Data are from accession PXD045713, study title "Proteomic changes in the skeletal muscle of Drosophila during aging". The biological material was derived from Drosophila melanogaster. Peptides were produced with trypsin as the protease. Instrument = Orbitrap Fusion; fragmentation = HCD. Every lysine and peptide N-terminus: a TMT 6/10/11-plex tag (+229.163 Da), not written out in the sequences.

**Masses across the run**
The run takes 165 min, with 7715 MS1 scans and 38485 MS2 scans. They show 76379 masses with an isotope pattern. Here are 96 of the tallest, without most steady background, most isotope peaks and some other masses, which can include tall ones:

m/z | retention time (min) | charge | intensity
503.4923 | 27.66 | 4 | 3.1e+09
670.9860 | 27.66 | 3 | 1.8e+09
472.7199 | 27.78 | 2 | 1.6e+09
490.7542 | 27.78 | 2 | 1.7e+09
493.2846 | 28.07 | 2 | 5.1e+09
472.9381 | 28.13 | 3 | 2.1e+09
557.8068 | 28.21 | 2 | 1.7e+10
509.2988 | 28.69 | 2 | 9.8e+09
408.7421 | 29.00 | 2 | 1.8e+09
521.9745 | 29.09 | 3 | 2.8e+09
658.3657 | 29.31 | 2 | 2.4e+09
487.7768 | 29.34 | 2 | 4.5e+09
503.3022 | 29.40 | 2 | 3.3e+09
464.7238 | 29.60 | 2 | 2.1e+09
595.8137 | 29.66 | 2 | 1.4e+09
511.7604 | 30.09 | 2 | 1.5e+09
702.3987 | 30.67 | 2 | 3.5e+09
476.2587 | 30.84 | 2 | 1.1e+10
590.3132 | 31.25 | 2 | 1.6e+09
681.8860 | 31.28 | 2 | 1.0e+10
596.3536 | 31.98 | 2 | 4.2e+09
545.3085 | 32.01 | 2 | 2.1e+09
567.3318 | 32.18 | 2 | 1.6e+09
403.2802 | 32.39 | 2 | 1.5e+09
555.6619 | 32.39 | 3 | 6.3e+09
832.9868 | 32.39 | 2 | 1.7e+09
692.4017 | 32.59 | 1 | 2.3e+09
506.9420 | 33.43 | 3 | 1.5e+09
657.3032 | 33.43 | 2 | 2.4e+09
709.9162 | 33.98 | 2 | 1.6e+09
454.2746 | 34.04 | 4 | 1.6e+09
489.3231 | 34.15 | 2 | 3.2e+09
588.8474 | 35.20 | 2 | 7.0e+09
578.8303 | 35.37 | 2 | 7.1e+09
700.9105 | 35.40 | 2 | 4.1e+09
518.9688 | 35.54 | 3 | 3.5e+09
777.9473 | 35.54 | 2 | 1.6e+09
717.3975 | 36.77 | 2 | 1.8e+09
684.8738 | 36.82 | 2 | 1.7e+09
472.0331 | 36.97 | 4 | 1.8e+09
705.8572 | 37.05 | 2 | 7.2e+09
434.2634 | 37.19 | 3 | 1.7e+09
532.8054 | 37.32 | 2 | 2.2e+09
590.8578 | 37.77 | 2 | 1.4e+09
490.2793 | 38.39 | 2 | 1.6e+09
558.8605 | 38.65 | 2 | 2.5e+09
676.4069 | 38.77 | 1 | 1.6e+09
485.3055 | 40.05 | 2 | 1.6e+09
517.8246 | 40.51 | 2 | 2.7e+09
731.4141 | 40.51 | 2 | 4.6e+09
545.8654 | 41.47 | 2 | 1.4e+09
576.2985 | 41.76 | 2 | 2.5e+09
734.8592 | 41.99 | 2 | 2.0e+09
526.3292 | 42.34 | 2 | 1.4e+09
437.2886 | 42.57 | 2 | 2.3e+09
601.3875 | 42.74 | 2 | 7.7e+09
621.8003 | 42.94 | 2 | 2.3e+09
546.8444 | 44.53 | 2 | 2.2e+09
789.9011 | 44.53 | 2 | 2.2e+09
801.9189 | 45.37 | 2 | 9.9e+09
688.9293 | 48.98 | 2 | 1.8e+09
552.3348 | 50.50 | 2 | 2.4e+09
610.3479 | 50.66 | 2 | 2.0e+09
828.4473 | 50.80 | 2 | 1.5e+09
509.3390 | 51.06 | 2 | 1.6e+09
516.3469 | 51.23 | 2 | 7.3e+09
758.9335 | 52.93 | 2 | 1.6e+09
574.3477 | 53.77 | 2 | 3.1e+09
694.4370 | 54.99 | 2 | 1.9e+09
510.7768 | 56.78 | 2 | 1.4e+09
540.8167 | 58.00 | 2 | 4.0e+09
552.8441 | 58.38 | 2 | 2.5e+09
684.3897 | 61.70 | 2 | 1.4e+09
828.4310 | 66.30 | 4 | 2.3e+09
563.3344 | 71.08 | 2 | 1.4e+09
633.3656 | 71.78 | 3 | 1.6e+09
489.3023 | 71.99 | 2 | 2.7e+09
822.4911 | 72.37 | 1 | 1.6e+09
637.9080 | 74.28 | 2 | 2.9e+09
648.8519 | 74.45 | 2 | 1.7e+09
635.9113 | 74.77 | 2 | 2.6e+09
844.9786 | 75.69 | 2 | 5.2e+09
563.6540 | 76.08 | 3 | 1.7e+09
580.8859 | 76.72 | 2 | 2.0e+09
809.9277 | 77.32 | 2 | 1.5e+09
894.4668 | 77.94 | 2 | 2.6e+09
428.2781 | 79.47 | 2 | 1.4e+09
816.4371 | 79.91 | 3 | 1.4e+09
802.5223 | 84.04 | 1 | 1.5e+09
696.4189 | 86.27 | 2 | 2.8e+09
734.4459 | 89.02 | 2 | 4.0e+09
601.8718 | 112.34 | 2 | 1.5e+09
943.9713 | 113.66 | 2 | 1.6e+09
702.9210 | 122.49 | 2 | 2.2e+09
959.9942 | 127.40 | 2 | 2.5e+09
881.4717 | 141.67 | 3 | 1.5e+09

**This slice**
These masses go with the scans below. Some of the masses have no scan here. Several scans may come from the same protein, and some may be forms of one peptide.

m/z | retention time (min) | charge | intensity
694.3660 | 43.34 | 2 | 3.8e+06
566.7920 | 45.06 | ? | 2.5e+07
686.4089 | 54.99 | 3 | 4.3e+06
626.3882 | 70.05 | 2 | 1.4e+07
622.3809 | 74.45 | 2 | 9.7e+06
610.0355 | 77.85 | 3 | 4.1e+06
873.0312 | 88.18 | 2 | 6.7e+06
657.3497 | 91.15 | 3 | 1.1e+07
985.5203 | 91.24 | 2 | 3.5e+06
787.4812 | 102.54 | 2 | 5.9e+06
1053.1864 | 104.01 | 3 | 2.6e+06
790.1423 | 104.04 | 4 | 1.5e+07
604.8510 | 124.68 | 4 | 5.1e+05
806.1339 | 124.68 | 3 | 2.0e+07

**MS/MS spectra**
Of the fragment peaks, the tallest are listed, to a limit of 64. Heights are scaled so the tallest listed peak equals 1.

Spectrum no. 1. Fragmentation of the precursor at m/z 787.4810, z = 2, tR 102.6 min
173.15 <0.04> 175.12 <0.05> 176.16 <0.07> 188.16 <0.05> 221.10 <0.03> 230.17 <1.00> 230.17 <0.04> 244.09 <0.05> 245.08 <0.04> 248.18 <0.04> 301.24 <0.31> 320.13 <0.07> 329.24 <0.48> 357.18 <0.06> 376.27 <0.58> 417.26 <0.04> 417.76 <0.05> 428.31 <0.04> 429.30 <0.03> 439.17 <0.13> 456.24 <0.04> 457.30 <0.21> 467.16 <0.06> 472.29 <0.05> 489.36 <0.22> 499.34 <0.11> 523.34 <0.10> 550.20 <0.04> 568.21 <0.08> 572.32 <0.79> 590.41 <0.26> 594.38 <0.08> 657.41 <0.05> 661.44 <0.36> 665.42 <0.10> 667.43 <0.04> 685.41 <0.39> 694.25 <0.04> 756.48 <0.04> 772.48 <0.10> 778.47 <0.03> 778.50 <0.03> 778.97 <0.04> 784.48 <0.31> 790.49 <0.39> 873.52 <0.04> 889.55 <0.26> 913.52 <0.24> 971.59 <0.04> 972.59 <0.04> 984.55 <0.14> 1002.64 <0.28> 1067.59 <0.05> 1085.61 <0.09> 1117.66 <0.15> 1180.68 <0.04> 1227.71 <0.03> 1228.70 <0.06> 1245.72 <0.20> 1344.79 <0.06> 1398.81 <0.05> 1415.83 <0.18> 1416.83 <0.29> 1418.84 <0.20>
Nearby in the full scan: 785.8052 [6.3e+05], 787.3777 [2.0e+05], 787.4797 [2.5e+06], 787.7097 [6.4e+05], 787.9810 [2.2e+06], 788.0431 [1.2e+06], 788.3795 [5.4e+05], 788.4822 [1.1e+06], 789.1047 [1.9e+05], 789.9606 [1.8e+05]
ID: VQDLVEATLK
ID confidence: near certain, 99%
From: Pyruvate dehydrogenase E1 component subunit beta, mitochondrial (Pdhb, Q7K5K3)
Explained peaks: 376.27 y1+, 489.36 y2+, 590.41 y3+, 661.44 y4+, 790.49 y5+, 889.55 y6+, 1002.64 y7+, 1117.66 y8+, 1245.72 y9+, 329.24 b1+, 457.30 b2+, 572.32 b3+, 685.41 b4+, 784.48 b5+, 913.52 b6+, 984.55 b7+, 1085.61 b8+, 772.48 y5-H2O+, 1227.71 y9-H2O+, 1228.70 y9-NH3+, 1067.59 b8-H2O+, 1180.68 b9-H2O+, 301.24 a1+, 429.30 a2+, 657.41 a4+, 756.48 a5+, 778.47 parent-H2O++, 778.97 parent-NH3++, 244.09 int(QD), 357.18 int(QDL), 456.24 int(QDLV), 230.17 whole tag

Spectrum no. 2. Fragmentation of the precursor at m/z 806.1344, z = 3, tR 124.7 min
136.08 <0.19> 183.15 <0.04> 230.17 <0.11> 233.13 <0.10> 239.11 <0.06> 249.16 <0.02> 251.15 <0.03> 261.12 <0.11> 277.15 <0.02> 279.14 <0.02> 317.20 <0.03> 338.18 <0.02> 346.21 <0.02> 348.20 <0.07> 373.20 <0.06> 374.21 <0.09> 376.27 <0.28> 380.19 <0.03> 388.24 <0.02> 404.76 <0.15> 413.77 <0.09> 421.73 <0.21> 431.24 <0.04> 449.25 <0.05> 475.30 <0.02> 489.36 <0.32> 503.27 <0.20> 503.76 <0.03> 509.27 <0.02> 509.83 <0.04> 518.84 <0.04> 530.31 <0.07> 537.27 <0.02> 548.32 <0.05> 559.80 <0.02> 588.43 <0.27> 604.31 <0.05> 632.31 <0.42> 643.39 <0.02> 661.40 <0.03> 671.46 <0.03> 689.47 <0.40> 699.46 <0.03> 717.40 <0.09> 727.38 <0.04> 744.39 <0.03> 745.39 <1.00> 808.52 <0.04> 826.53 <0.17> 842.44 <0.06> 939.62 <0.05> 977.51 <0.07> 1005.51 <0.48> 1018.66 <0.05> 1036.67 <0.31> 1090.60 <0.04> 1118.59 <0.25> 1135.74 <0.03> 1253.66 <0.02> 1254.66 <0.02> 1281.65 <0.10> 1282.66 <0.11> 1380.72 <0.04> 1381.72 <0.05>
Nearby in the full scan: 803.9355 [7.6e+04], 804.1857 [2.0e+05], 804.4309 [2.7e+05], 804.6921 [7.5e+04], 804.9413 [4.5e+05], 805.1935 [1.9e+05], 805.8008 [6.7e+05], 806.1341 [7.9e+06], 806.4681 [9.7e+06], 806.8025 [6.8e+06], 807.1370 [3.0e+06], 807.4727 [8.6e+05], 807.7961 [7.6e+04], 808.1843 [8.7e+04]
ID: SADELPYLYVPLHTVIK
ID confidence: near certain, 99%
From: 6-phosphofructo 2-kinase/fructose 2,6-bisphosphatase long form (Pfrx, Q9VWH7)
Explained peaks: 376.27 y1+, 489.36 y2+, 588.43 y3+, 689.47 y4+, 826.53 y5+, 413.77 y5++, 939.62 y6+, 1036.67 y7+, 518.84 y7++, 1135.74 y8+, 317.20 b1+, 388.24 b2+, 503.27 b3+, 632.31 b4+, 745.39 b5+, 842.44 b6+, 1005.51 b7+, 1118.59 b8+, 1281.65 b9+, 1380.72 b10+, 671.46 y4-H2O+, 808.52 y5-H2O+, 404.76 y5-H2O++, 1018.66 y7-H2O+, 509.83 y7-H2O++, 727.38 b5-H2O+, 604.31 a4+, 717.40 a5+, 977.51 a7+, 1090.60 a8+, 1253.66 a9+, 233.13 int(PY-CO), 239.11 int(HT), 249.16 int(YL-CO), 251.15 int(LH), 261.12 int(PY), 277.15 int(YL), 338.18 int(HTV), 348.20 int(PLH), 374.21 int(LPY), 449.25 int(PLHT), 537.27 int(PYLY), 548.32 int(PLHTV), 661.40 int(PLHTVI), 136.08 imm. Y, 230.17 whole tag, 1254.66 a9+ isotope, 1282.66 b9+ isotope, 1381.72 b10+ isotope

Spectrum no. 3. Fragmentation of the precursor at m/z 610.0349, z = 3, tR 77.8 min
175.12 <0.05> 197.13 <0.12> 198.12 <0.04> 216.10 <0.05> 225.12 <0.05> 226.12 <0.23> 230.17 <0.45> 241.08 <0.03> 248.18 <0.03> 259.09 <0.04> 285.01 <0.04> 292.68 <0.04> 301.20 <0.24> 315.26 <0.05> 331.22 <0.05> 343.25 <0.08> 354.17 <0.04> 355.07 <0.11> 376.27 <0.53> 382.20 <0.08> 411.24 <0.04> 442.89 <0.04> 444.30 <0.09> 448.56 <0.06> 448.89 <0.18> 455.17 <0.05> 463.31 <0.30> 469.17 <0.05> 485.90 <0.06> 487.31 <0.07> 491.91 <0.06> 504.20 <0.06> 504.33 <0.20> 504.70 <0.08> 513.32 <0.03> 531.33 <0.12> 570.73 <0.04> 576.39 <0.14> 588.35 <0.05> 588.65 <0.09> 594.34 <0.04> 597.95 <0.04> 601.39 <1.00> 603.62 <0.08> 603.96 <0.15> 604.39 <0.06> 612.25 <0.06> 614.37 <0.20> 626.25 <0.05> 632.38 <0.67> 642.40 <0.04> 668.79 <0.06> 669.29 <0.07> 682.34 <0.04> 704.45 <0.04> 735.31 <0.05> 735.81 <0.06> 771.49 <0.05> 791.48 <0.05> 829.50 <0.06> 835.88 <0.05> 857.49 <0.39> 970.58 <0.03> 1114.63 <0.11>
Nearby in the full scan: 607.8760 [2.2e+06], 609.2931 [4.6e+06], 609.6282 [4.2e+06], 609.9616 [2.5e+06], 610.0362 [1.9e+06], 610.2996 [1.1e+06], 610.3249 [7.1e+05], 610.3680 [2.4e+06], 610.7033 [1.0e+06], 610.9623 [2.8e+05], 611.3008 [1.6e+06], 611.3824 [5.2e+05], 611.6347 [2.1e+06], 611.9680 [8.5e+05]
ID: TISTPQLSGLPQK
ID confidence: near certain, 99%
From: Meduse (mdu, Q9VYM2)
Explained peaks: 376.27 y1+, 504.33 y2+, 601.39 y3+, 301.20 y3++, 771.49 y5+, 331.22 b1+, 444.30 b2+, 531.33 b3+, 632.38 b4+, 857.49 b6+, 970.58 b7+, 1114.63 b9+, 487.31 y2-NH3+, 292.68 y3-NH3++, 513.32 b3-H2O+, 614.37 b4-H2O+, 604.39 a4+, 829.50 a6+, 198.12 int(PQ-CO), 226.12 int(PQ), 230.17 whole tag

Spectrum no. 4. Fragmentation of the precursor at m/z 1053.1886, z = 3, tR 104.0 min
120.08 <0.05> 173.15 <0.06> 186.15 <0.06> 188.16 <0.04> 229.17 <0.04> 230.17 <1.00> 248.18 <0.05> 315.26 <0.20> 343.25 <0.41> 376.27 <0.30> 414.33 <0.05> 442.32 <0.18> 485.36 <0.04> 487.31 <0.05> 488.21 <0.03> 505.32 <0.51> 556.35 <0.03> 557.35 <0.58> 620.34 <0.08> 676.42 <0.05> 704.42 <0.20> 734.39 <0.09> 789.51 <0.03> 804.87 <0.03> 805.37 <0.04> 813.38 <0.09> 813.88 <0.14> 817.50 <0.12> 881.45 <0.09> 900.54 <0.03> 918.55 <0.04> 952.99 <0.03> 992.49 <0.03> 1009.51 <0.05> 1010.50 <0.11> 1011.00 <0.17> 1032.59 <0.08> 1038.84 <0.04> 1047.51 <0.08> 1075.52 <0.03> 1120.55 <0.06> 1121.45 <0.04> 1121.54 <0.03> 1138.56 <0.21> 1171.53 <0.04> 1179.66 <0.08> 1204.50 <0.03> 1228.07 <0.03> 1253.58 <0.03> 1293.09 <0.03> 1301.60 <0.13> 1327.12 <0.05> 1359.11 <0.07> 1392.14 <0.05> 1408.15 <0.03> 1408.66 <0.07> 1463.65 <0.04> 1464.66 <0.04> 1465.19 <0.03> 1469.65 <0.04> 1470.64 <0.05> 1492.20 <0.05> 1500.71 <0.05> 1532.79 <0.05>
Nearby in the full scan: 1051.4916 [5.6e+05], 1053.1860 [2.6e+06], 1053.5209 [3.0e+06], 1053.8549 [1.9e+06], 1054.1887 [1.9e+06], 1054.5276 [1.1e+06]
ID: LVDFLTNFHTDRSEDEQFNDEK
ID confidence: near certain, 99%
From: Protein Mo25 (Mo25, P91891)
Explained peaks: 376.27 y1+, 505.32 y2+, 620.34 y3+, 734.39 y4+, 881.45 y5+, 1009.51 y6+, 1138.56 y7+, 1253.58 y8+, 1469.65 y10+, 813.38 y11++, 1408.15 y21++, 343.25 b1+, 442.32 b2+, 557.35 b3+, 704.42 b4+, 817.50 b5+, 918.55 b6+, 1032.59 b7+, 1179.66 b8+, 1532.79 b11+, 952.99 b14++, 1010.50 b15++, 1327.12 b20++, 487.31 y2-H2O+, 992.49 y6-NH3+, 1120.55 y7-H2O+, 1121.54 y7-NH3+, 804.87 y11-NH3++, 900.54 b6-H2O+, 315.26 a1+, 414.33 a2+, 676.42 a4+, 789.51 a5+, 1047.51 parent-NH3+++, 488.21 int(DRSE), 120.08 imm. F, 230.17 whole tag, 805.37 y11-NH3++ isotope, 813.88 y11++ isotope, 1011.00 b15++ isotope, 1408.66 y21++ isotope, 1470.64 y10+ isotope

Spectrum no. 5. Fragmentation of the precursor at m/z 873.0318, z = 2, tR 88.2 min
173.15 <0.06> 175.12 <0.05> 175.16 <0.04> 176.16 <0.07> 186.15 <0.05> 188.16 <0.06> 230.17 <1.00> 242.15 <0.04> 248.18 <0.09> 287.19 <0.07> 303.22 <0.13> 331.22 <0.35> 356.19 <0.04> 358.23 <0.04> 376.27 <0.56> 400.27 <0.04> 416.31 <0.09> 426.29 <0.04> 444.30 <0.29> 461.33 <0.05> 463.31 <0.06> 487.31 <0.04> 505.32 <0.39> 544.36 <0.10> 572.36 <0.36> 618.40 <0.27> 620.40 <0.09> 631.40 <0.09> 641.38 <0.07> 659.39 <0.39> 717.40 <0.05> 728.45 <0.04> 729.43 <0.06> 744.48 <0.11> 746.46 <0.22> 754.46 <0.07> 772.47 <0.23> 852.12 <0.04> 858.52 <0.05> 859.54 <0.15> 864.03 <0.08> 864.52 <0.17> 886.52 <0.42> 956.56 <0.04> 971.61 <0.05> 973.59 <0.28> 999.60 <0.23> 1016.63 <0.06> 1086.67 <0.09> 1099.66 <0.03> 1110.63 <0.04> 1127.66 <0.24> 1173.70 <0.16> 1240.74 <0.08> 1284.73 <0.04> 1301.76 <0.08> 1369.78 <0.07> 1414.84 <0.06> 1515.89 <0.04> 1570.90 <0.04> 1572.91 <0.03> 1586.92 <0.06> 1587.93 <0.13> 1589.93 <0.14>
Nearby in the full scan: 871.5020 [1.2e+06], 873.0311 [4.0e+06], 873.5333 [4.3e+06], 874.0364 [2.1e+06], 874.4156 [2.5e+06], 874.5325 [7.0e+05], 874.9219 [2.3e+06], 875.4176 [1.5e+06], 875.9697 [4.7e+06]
ID: TLQSINLQIEK
ID confidence: near certain, 99%
From: RE51716p (CG5789, A8WHL5)
Explained peaks: 376.27 y1+, 505.32 y2+, 618.40 y3+, 746.46 y4+, 859.54 y5+, 973.59 y6+, 1086.67 y7+, 1173.70 y8+, 1301.76 y9+, 1414.84 y10+, 331.22 b1+, 444.30 b2+, 572.36 b3+, 659.39 b4+, 772.47 b5+, 886.52 b6+, 999.60 b7+, 1127.66 b8+, 1240.74 b9+, 1369.78 b10+, 487.31 y2-H2O+, 728.45 y4-H2O+, 729.43 y4-NH3+, 956.56 y6-NH3+, 1284.73 y9-NH3+, 426.29 b2-H2O+, 641.38 b4-H2O+, 754.46 b5-H2O+, 1110.63 b8-NH3+, 303.22 a1+, 416.31 a2+, 544.36 a3+, 631.40 a4+, 744.48 a5+, 858.52 a6+, 971.61 a7+, 1099.66 a8+, 864.03 parent-H2O++, 864.52 parent-NH3++, 242.15 int(LQ), 356.19 int(NLQ), 230.17 whole tag

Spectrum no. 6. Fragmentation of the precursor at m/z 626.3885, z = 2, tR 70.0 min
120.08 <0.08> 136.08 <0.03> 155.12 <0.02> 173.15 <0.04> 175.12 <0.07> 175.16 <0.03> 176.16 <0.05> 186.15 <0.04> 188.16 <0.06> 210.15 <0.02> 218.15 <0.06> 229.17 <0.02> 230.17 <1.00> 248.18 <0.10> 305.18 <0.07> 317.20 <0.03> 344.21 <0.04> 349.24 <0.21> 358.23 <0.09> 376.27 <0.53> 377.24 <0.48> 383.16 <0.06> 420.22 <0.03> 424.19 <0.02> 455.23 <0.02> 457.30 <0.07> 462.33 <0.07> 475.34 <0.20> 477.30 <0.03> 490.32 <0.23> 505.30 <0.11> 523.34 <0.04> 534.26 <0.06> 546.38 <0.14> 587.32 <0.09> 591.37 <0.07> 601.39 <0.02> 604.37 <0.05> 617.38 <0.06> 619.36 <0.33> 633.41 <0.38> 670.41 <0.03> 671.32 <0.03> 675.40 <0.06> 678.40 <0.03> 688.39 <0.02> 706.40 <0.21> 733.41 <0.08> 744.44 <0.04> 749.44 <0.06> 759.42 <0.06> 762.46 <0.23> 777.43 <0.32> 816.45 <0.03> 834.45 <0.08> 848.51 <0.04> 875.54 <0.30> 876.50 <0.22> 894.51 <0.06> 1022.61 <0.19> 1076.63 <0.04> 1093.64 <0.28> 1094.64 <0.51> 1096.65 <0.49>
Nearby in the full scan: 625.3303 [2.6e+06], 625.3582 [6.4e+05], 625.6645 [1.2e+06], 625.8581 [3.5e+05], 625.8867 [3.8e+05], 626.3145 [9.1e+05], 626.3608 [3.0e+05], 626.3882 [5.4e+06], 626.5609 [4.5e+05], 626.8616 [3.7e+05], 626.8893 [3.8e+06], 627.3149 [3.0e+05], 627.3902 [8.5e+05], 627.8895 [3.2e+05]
ID: FLESAVK
ID confidence: near certain, 99%
From: Nucleoporin Nup188 (Nup188, A0A0B4K859)
Explained peaks: 376.27 y1+, 475.34 y2+, 546.38 y3+, 633.41 y4+, 762.46 y5+, 875.54 y6+, 377.24 b1+, 490.32 b2+, 619.36 b3+, 706.40 b4+, 777.43 b5+, 876.50 b6+, 744.44 y5-H2O+, 688.39 b4-H2O+, 759.42 b5-H2O+, 349.24 a1+, 462.33 a2+, 591.37 a3+, 678.40 a4+, 749.44 a5+, 848.51 a6+, 617.38 parent-H2O++, 120.08 imm. F, 230.17 whole tag

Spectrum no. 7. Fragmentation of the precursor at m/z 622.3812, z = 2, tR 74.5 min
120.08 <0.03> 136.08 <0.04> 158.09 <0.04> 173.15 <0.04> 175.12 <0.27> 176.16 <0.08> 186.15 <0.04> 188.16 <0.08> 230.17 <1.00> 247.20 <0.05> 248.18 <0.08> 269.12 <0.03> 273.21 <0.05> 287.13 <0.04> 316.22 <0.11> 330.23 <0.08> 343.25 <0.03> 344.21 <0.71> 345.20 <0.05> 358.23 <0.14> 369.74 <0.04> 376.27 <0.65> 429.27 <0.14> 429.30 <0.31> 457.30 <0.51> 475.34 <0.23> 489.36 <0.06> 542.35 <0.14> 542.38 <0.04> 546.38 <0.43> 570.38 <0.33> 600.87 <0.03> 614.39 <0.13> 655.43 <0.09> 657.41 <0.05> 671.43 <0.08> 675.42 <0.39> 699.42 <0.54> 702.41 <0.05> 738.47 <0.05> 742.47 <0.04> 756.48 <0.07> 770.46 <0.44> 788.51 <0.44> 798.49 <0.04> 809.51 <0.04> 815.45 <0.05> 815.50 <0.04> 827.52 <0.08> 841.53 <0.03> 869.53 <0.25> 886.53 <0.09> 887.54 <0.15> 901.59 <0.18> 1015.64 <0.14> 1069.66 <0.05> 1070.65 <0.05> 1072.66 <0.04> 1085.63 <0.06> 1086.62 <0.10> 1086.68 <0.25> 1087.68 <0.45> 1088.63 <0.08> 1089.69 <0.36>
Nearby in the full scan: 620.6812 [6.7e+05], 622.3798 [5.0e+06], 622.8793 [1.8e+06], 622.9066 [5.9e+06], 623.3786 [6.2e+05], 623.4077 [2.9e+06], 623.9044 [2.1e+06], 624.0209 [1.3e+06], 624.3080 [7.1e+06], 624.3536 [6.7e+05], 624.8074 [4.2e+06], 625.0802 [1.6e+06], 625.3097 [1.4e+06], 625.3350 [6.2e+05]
ID: QAILTALER
ID confidence: very likely, 90%
From: Conserved oligomeric Golgi complex subunit 1 (Cog1, Q9VGC3)
Explained peaks: 175.12 y1+, 702.41 y6+, 815.50 y7+, 886.53 y8+, 358.23 b1+, 429.27 b2+, 542.35 b3+, 655.43 b4+, 756.48 b5+, 827.52 b6+, 158.09 y1-NH3+, 287.13 y2-NH3+, 738.47 b5-H2O+, 809.51 b6-H2O+, 330.23 a1+, 230.17 whole tag

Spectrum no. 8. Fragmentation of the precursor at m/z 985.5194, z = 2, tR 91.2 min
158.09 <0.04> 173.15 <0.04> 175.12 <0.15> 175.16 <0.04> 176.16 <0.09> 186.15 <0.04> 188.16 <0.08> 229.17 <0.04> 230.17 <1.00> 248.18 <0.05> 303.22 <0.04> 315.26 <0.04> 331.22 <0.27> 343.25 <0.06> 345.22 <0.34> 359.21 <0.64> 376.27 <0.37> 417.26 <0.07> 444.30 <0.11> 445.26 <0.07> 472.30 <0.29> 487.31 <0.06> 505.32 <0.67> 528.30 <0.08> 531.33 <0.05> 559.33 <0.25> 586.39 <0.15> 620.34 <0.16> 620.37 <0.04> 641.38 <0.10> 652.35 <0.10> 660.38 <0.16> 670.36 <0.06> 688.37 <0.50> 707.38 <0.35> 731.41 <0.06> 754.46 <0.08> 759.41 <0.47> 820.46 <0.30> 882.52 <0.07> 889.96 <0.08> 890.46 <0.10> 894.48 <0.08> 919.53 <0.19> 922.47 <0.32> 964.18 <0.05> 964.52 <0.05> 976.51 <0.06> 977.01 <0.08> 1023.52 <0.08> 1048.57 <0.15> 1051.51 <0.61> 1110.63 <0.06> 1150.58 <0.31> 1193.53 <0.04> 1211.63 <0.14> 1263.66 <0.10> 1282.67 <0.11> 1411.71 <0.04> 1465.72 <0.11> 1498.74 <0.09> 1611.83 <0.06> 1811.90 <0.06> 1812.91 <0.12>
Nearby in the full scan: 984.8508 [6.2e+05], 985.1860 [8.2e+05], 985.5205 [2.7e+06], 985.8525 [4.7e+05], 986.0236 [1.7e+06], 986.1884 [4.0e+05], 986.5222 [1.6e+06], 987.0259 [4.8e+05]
ID: ELSEAYEVLSDEK
ID confidence: near certain, 99%
From: DnaJ-related co-chaperone MRJ (mrj, Q7JUZ6)
Explained peaks: 376.27 y1+, 505.32 y2+, 620.34 y3+, 707.38 y4+, 820.46 y5+, 919.53 y6+, 1048.57 y7+, 1211.63 y8+, 1282.67 y9+, 1411.71 y10+, 1498.74 y11+, 1611.83 y12+, 359.21 b1+, 472.30 b2+, 559.33 b3+, 688.37 b4+, 759.41 b5+, 922.47 b6+, 1051.51 b7+, 1150.58 b8+, 1263.66 b9+, 1465.72 b11+, 487.31 y2-H2O+, 670.36 b4-H2O+, 331.22 a1+, 444.30 a2+, 531.33 a3+, 660.38 a4+, 731.41 a5+, 894.48 a6+, 1023.52 a7+, 976.51 parent-H2O++, 977.01 parent-NH3++, 230.17 whole tag

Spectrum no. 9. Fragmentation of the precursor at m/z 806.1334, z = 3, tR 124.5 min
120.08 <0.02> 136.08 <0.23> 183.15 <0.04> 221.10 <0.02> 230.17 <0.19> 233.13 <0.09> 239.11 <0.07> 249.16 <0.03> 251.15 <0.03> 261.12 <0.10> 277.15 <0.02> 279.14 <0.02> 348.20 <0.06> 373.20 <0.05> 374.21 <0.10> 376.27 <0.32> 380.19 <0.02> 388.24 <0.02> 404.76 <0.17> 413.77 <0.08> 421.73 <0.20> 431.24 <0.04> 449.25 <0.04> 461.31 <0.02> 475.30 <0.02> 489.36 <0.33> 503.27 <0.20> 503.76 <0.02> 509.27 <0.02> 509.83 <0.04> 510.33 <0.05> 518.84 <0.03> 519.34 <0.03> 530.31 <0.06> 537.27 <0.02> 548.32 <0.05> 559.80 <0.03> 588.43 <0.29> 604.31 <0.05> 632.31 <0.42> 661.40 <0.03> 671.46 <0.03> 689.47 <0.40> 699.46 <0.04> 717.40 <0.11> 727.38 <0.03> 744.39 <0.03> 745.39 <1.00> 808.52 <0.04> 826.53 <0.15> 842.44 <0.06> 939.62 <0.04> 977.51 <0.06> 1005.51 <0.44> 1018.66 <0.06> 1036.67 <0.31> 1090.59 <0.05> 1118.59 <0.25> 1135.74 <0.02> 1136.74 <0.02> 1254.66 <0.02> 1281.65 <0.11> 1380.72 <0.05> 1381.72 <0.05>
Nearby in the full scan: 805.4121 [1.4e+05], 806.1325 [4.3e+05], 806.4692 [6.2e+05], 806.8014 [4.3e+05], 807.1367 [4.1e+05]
Same precursor as scan 2 and at about the same time. Recurring here: that scan's y3+, y4+, y5+, y5++, y6+, y7+, y7++ and y8+.
ID: SADELPYLYVPLHTVIK
ID confidence: near certain, 99%
From: 6-phosphofructo 2-kinase/fructose 2,6-bisphosphatase long form (Pfrx, Q9VWH7)
Explained peaks: 376.27 y1+, 489.36 y2+, 588.43 y3+, 689.47 y4+, 826.53 y5+, 413.77 y5++, 939.62 y6+, 1036.67 y7+, 518.84 y7++, 1135.74 y8+, 388.24 b2+, 503.27 b3+, 632.31 b4+, 745.39 b5+, 842.44 b6+, 1005.51 b7+, 1118.59 b8+, 1281.65 b9+, 1380.72 b10+, 671.46 y4-H2O+, 808.52 y5-H2O+, 404.76 y5-H2O++, 461.31 y6-H2O++, 1018.66 y7-H2O+, 509.83 y7-H2O++, 727.38 b5-H2O+, 604.31 a4+, 717.40 a5+, 977.51 a7+, 1090.59 a8+, 221.10 int(HT-H2O), 233.13 int(PY-CO), 239.11 int(HT), 249.16 int(YL-CO), 251.15 int(LH), 261.12 int(PY), 277.15 int(YL), 348.20 int(PLH), 374.21 int(LPY), 449.25 int(PLHT), 537.27 int(PYLY), 548.32 int(PLHTV), 661.40 int(PLHTVI), 136.08 imm. Y, 230.17 whole tag, 510.33 y7-H2O++ isotope, 519.34 y7++ isotope, 1136.74 y8+ isotope, 1381.72 b10+ isotope

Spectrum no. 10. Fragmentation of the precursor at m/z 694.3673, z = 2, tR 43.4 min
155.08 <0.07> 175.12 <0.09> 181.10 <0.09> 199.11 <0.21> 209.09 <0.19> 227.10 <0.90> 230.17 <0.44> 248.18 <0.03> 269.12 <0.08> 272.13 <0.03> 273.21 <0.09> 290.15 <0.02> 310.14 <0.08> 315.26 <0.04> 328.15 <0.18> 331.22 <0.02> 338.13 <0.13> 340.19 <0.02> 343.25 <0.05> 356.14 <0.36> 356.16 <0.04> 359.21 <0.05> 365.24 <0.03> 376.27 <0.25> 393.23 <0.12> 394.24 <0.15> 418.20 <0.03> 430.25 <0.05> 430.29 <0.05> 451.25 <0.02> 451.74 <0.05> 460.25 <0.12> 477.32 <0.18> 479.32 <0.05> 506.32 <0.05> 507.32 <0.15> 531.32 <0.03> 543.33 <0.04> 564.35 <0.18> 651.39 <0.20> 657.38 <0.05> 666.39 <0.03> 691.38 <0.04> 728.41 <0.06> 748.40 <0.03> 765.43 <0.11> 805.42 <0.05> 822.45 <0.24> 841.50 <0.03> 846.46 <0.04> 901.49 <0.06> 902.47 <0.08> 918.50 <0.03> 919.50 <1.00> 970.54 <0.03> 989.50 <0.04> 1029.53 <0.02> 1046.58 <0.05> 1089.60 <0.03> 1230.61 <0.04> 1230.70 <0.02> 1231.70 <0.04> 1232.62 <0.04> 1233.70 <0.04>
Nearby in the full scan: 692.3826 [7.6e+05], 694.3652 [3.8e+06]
ID: EAINALEAGDR
ID confidence: very likely, 90%
From: Protein Mo25 (Mo25, P91891)
Explained peaks: 175.12 y1+, 290.15 y2+, 418.20 y4+, 1029.53 y10+, 359.21 b1+, 430.25 b2+, 543.33 b3+, 657.38 b4+, 728.41 b5+, 841.50 b6+, 970.54 b7+, 272.13 y2-H2O+, 331.22 a1+, 230.17 whole tag

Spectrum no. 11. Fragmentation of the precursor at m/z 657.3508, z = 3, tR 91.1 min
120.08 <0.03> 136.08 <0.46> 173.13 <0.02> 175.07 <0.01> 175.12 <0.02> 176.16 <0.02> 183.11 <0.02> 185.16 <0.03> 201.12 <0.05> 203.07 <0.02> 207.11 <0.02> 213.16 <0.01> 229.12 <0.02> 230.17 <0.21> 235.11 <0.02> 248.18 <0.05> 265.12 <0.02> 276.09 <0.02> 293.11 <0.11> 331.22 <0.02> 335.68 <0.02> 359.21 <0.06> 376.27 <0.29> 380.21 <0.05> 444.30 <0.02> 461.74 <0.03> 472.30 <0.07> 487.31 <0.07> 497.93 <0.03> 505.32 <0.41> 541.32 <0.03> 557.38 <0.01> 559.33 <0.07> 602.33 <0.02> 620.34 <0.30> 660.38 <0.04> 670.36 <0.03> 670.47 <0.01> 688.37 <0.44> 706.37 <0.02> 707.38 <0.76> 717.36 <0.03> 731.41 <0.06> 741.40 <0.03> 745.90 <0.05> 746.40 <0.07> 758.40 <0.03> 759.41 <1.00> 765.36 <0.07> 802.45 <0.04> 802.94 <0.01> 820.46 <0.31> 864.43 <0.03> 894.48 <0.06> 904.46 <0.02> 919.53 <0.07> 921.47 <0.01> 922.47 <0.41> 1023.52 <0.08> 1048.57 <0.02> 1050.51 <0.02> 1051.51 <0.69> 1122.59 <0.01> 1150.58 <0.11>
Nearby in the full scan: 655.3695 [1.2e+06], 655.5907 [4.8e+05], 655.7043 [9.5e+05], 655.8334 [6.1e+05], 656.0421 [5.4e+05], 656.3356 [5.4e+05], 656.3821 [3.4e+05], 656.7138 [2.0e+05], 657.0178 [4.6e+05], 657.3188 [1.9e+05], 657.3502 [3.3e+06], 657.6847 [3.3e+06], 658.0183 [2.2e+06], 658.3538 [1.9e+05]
Same neutral mass as scan 8, in a different charge state and at about the same time. The peaks in common include scan 8's b8+, y1+, y2+, y3+, y4+, y5+, y6+ and y7+.
ID: ELSEAYEVLSDEK
ID confidence: near certain, 99%
From: DnaJ-related co-chaperone MRJ (mrj, Q7JUZ6)
Explained peaks: 376.27 y1+, 505.32 y2+, 620.34 y3+, 707.38 y4+, 820.46 y5+, 919.53 y6+, 1048.57 y7+, 359.21 b1+, 472.30 b2+, 559.33 b3+, 688.37 b4+, 759.41 b5+, 922.47 b6+, 1051.51 b7+, 1150.58 b8+, 487.31 y2-H2O+, 602.33 y3-H2O+, 802.45 y5-H2O+, 541.32 b3-H2O+, 670.36 b4-H2O+, 741.40 b5-H2O+, 904.46 b6-H2O+, 331.22 a1+, 444.30 a2+, 660.38 a4+, 731.41 a5+, 894.48 a6+, 1023.52 a7+, 1122.59 a8+, 173.13 int(LS-CO), 175.07 int(SD-CO), 183.11 int(LS-H2O), 185.16 int(VL-CO), 201.12 int(LS), 203.07 int(SD), 207.11 int(AY-CO), 213.16 int(VL), 229.12 int(EV), 235.11 int(AY), 265.12 int(YE-CO), 293.11 int(YE), 136.08 imm. Y, 230.17 whole tag

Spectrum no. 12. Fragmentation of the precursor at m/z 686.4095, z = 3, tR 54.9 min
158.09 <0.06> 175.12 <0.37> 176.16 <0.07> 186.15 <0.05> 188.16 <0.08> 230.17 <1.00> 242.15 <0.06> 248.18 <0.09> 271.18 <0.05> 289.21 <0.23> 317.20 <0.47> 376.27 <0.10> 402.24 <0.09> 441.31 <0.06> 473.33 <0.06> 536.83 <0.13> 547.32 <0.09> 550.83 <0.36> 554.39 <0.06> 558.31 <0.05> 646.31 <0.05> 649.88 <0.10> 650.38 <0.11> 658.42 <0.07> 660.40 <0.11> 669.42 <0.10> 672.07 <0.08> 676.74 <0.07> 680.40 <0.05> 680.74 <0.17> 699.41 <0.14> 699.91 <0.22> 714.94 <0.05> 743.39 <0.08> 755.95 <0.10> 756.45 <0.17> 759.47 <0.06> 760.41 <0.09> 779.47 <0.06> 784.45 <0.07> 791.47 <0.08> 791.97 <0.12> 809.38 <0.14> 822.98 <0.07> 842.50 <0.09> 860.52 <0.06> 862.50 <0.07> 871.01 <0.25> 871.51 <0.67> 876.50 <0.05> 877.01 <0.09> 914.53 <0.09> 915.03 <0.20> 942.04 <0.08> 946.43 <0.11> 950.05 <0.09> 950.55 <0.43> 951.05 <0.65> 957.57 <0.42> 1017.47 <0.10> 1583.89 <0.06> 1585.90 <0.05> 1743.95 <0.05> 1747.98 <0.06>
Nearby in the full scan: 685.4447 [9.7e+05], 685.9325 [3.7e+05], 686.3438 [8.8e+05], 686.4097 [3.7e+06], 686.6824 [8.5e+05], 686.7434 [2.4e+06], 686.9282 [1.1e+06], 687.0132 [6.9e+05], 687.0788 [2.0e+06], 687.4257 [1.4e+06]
ID: SPSGANKPTVIATSLR
ID confidence: near certain, 99%
From: Cell division cycle 14, isoform A (Cdc14, Q9VLW7)
Explained peaks: 175.12 y1+, 547.32 y5+, 660.40 y6+, 759.47 y7+, 860.52 y8+, 957.57 y9+, 714.94 y11++, 871.01 y15++, 317.20 b1+, 558.31 b4+, 743.39 b6+, 550.83 b7++, 649.88 b9++, 699.41 b10++, 755.95 b11++, 791.47 b12++, 158.09 y1-NH3+, 271.18 y2-NH3+, 862.50 y15-NH3++, 876.50 b14-H2O++, 289.21 a1+, 680.40 parent-H2O+++, 680.74 parent-NH3+++, 784.45 int(PSGANK), 230.17 whole tag, 650.38 b9++ isotope, 699.91 b10++ isotope, 756.45 b11++ isotope, 791.97 b12++ isotope, 877.01 b14-H2O++ isotope

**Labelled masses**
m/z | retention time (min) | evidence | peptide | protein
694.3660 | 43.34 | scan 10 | EAINALEAGDR | Mo25
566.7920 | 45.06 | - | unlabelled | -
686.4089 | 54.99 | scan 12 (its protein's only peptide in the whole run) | SPSGANKPTVIATSLR | Cdc14 (rests on one peptide)
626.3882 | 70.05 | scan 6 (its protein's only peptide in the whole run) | FLESAVK | Nup188 (rests on one peptide)
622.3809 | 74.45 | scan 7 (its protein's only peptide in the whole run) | QAILTALER | Cog1 (rests on one peptide)
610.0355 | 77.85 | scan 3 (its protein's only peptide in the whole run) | TISTPQLSGLPQK | mdu (rests on one peptide)
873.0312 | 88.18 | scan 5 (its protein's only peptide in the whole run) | TLQSINLQIEK | RE51716p (A8WHL5) (rests on one peptide)
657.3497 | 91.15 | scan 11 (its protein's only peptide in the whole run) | ELSEAYEVLSDEK | mrj (rests on one peptide)
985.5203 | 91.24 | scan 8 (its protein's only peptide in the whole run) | ELSEAYEVLSDEK | mrj (rests on one peptide)
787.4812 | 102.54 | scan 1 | VQDLVEATLK | Pdhb
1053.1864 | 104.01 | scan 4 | LVDFLTNFHTDRSEDEQFNDEK | Mo25
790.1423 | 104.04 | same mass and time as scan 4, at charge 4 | LVDFLTNFHTDRSEDEQFNDEK | Mo25
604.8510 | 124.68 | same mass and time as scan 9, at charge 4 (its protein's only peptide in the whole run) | SADELPYLYVPLHTVIK | Pfrx (rests on one peptide)
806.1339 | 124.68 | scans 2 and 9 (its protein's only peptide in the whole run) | SADELPYLYVPLHTVIK | Pfrx (rests on one peptide)

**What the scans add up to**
- Scans 4 and 10: 2 peptides of Protein Mo25 (Mo25, P91891). These scans cover residues 20-30 and 302-323 of its 339 residues.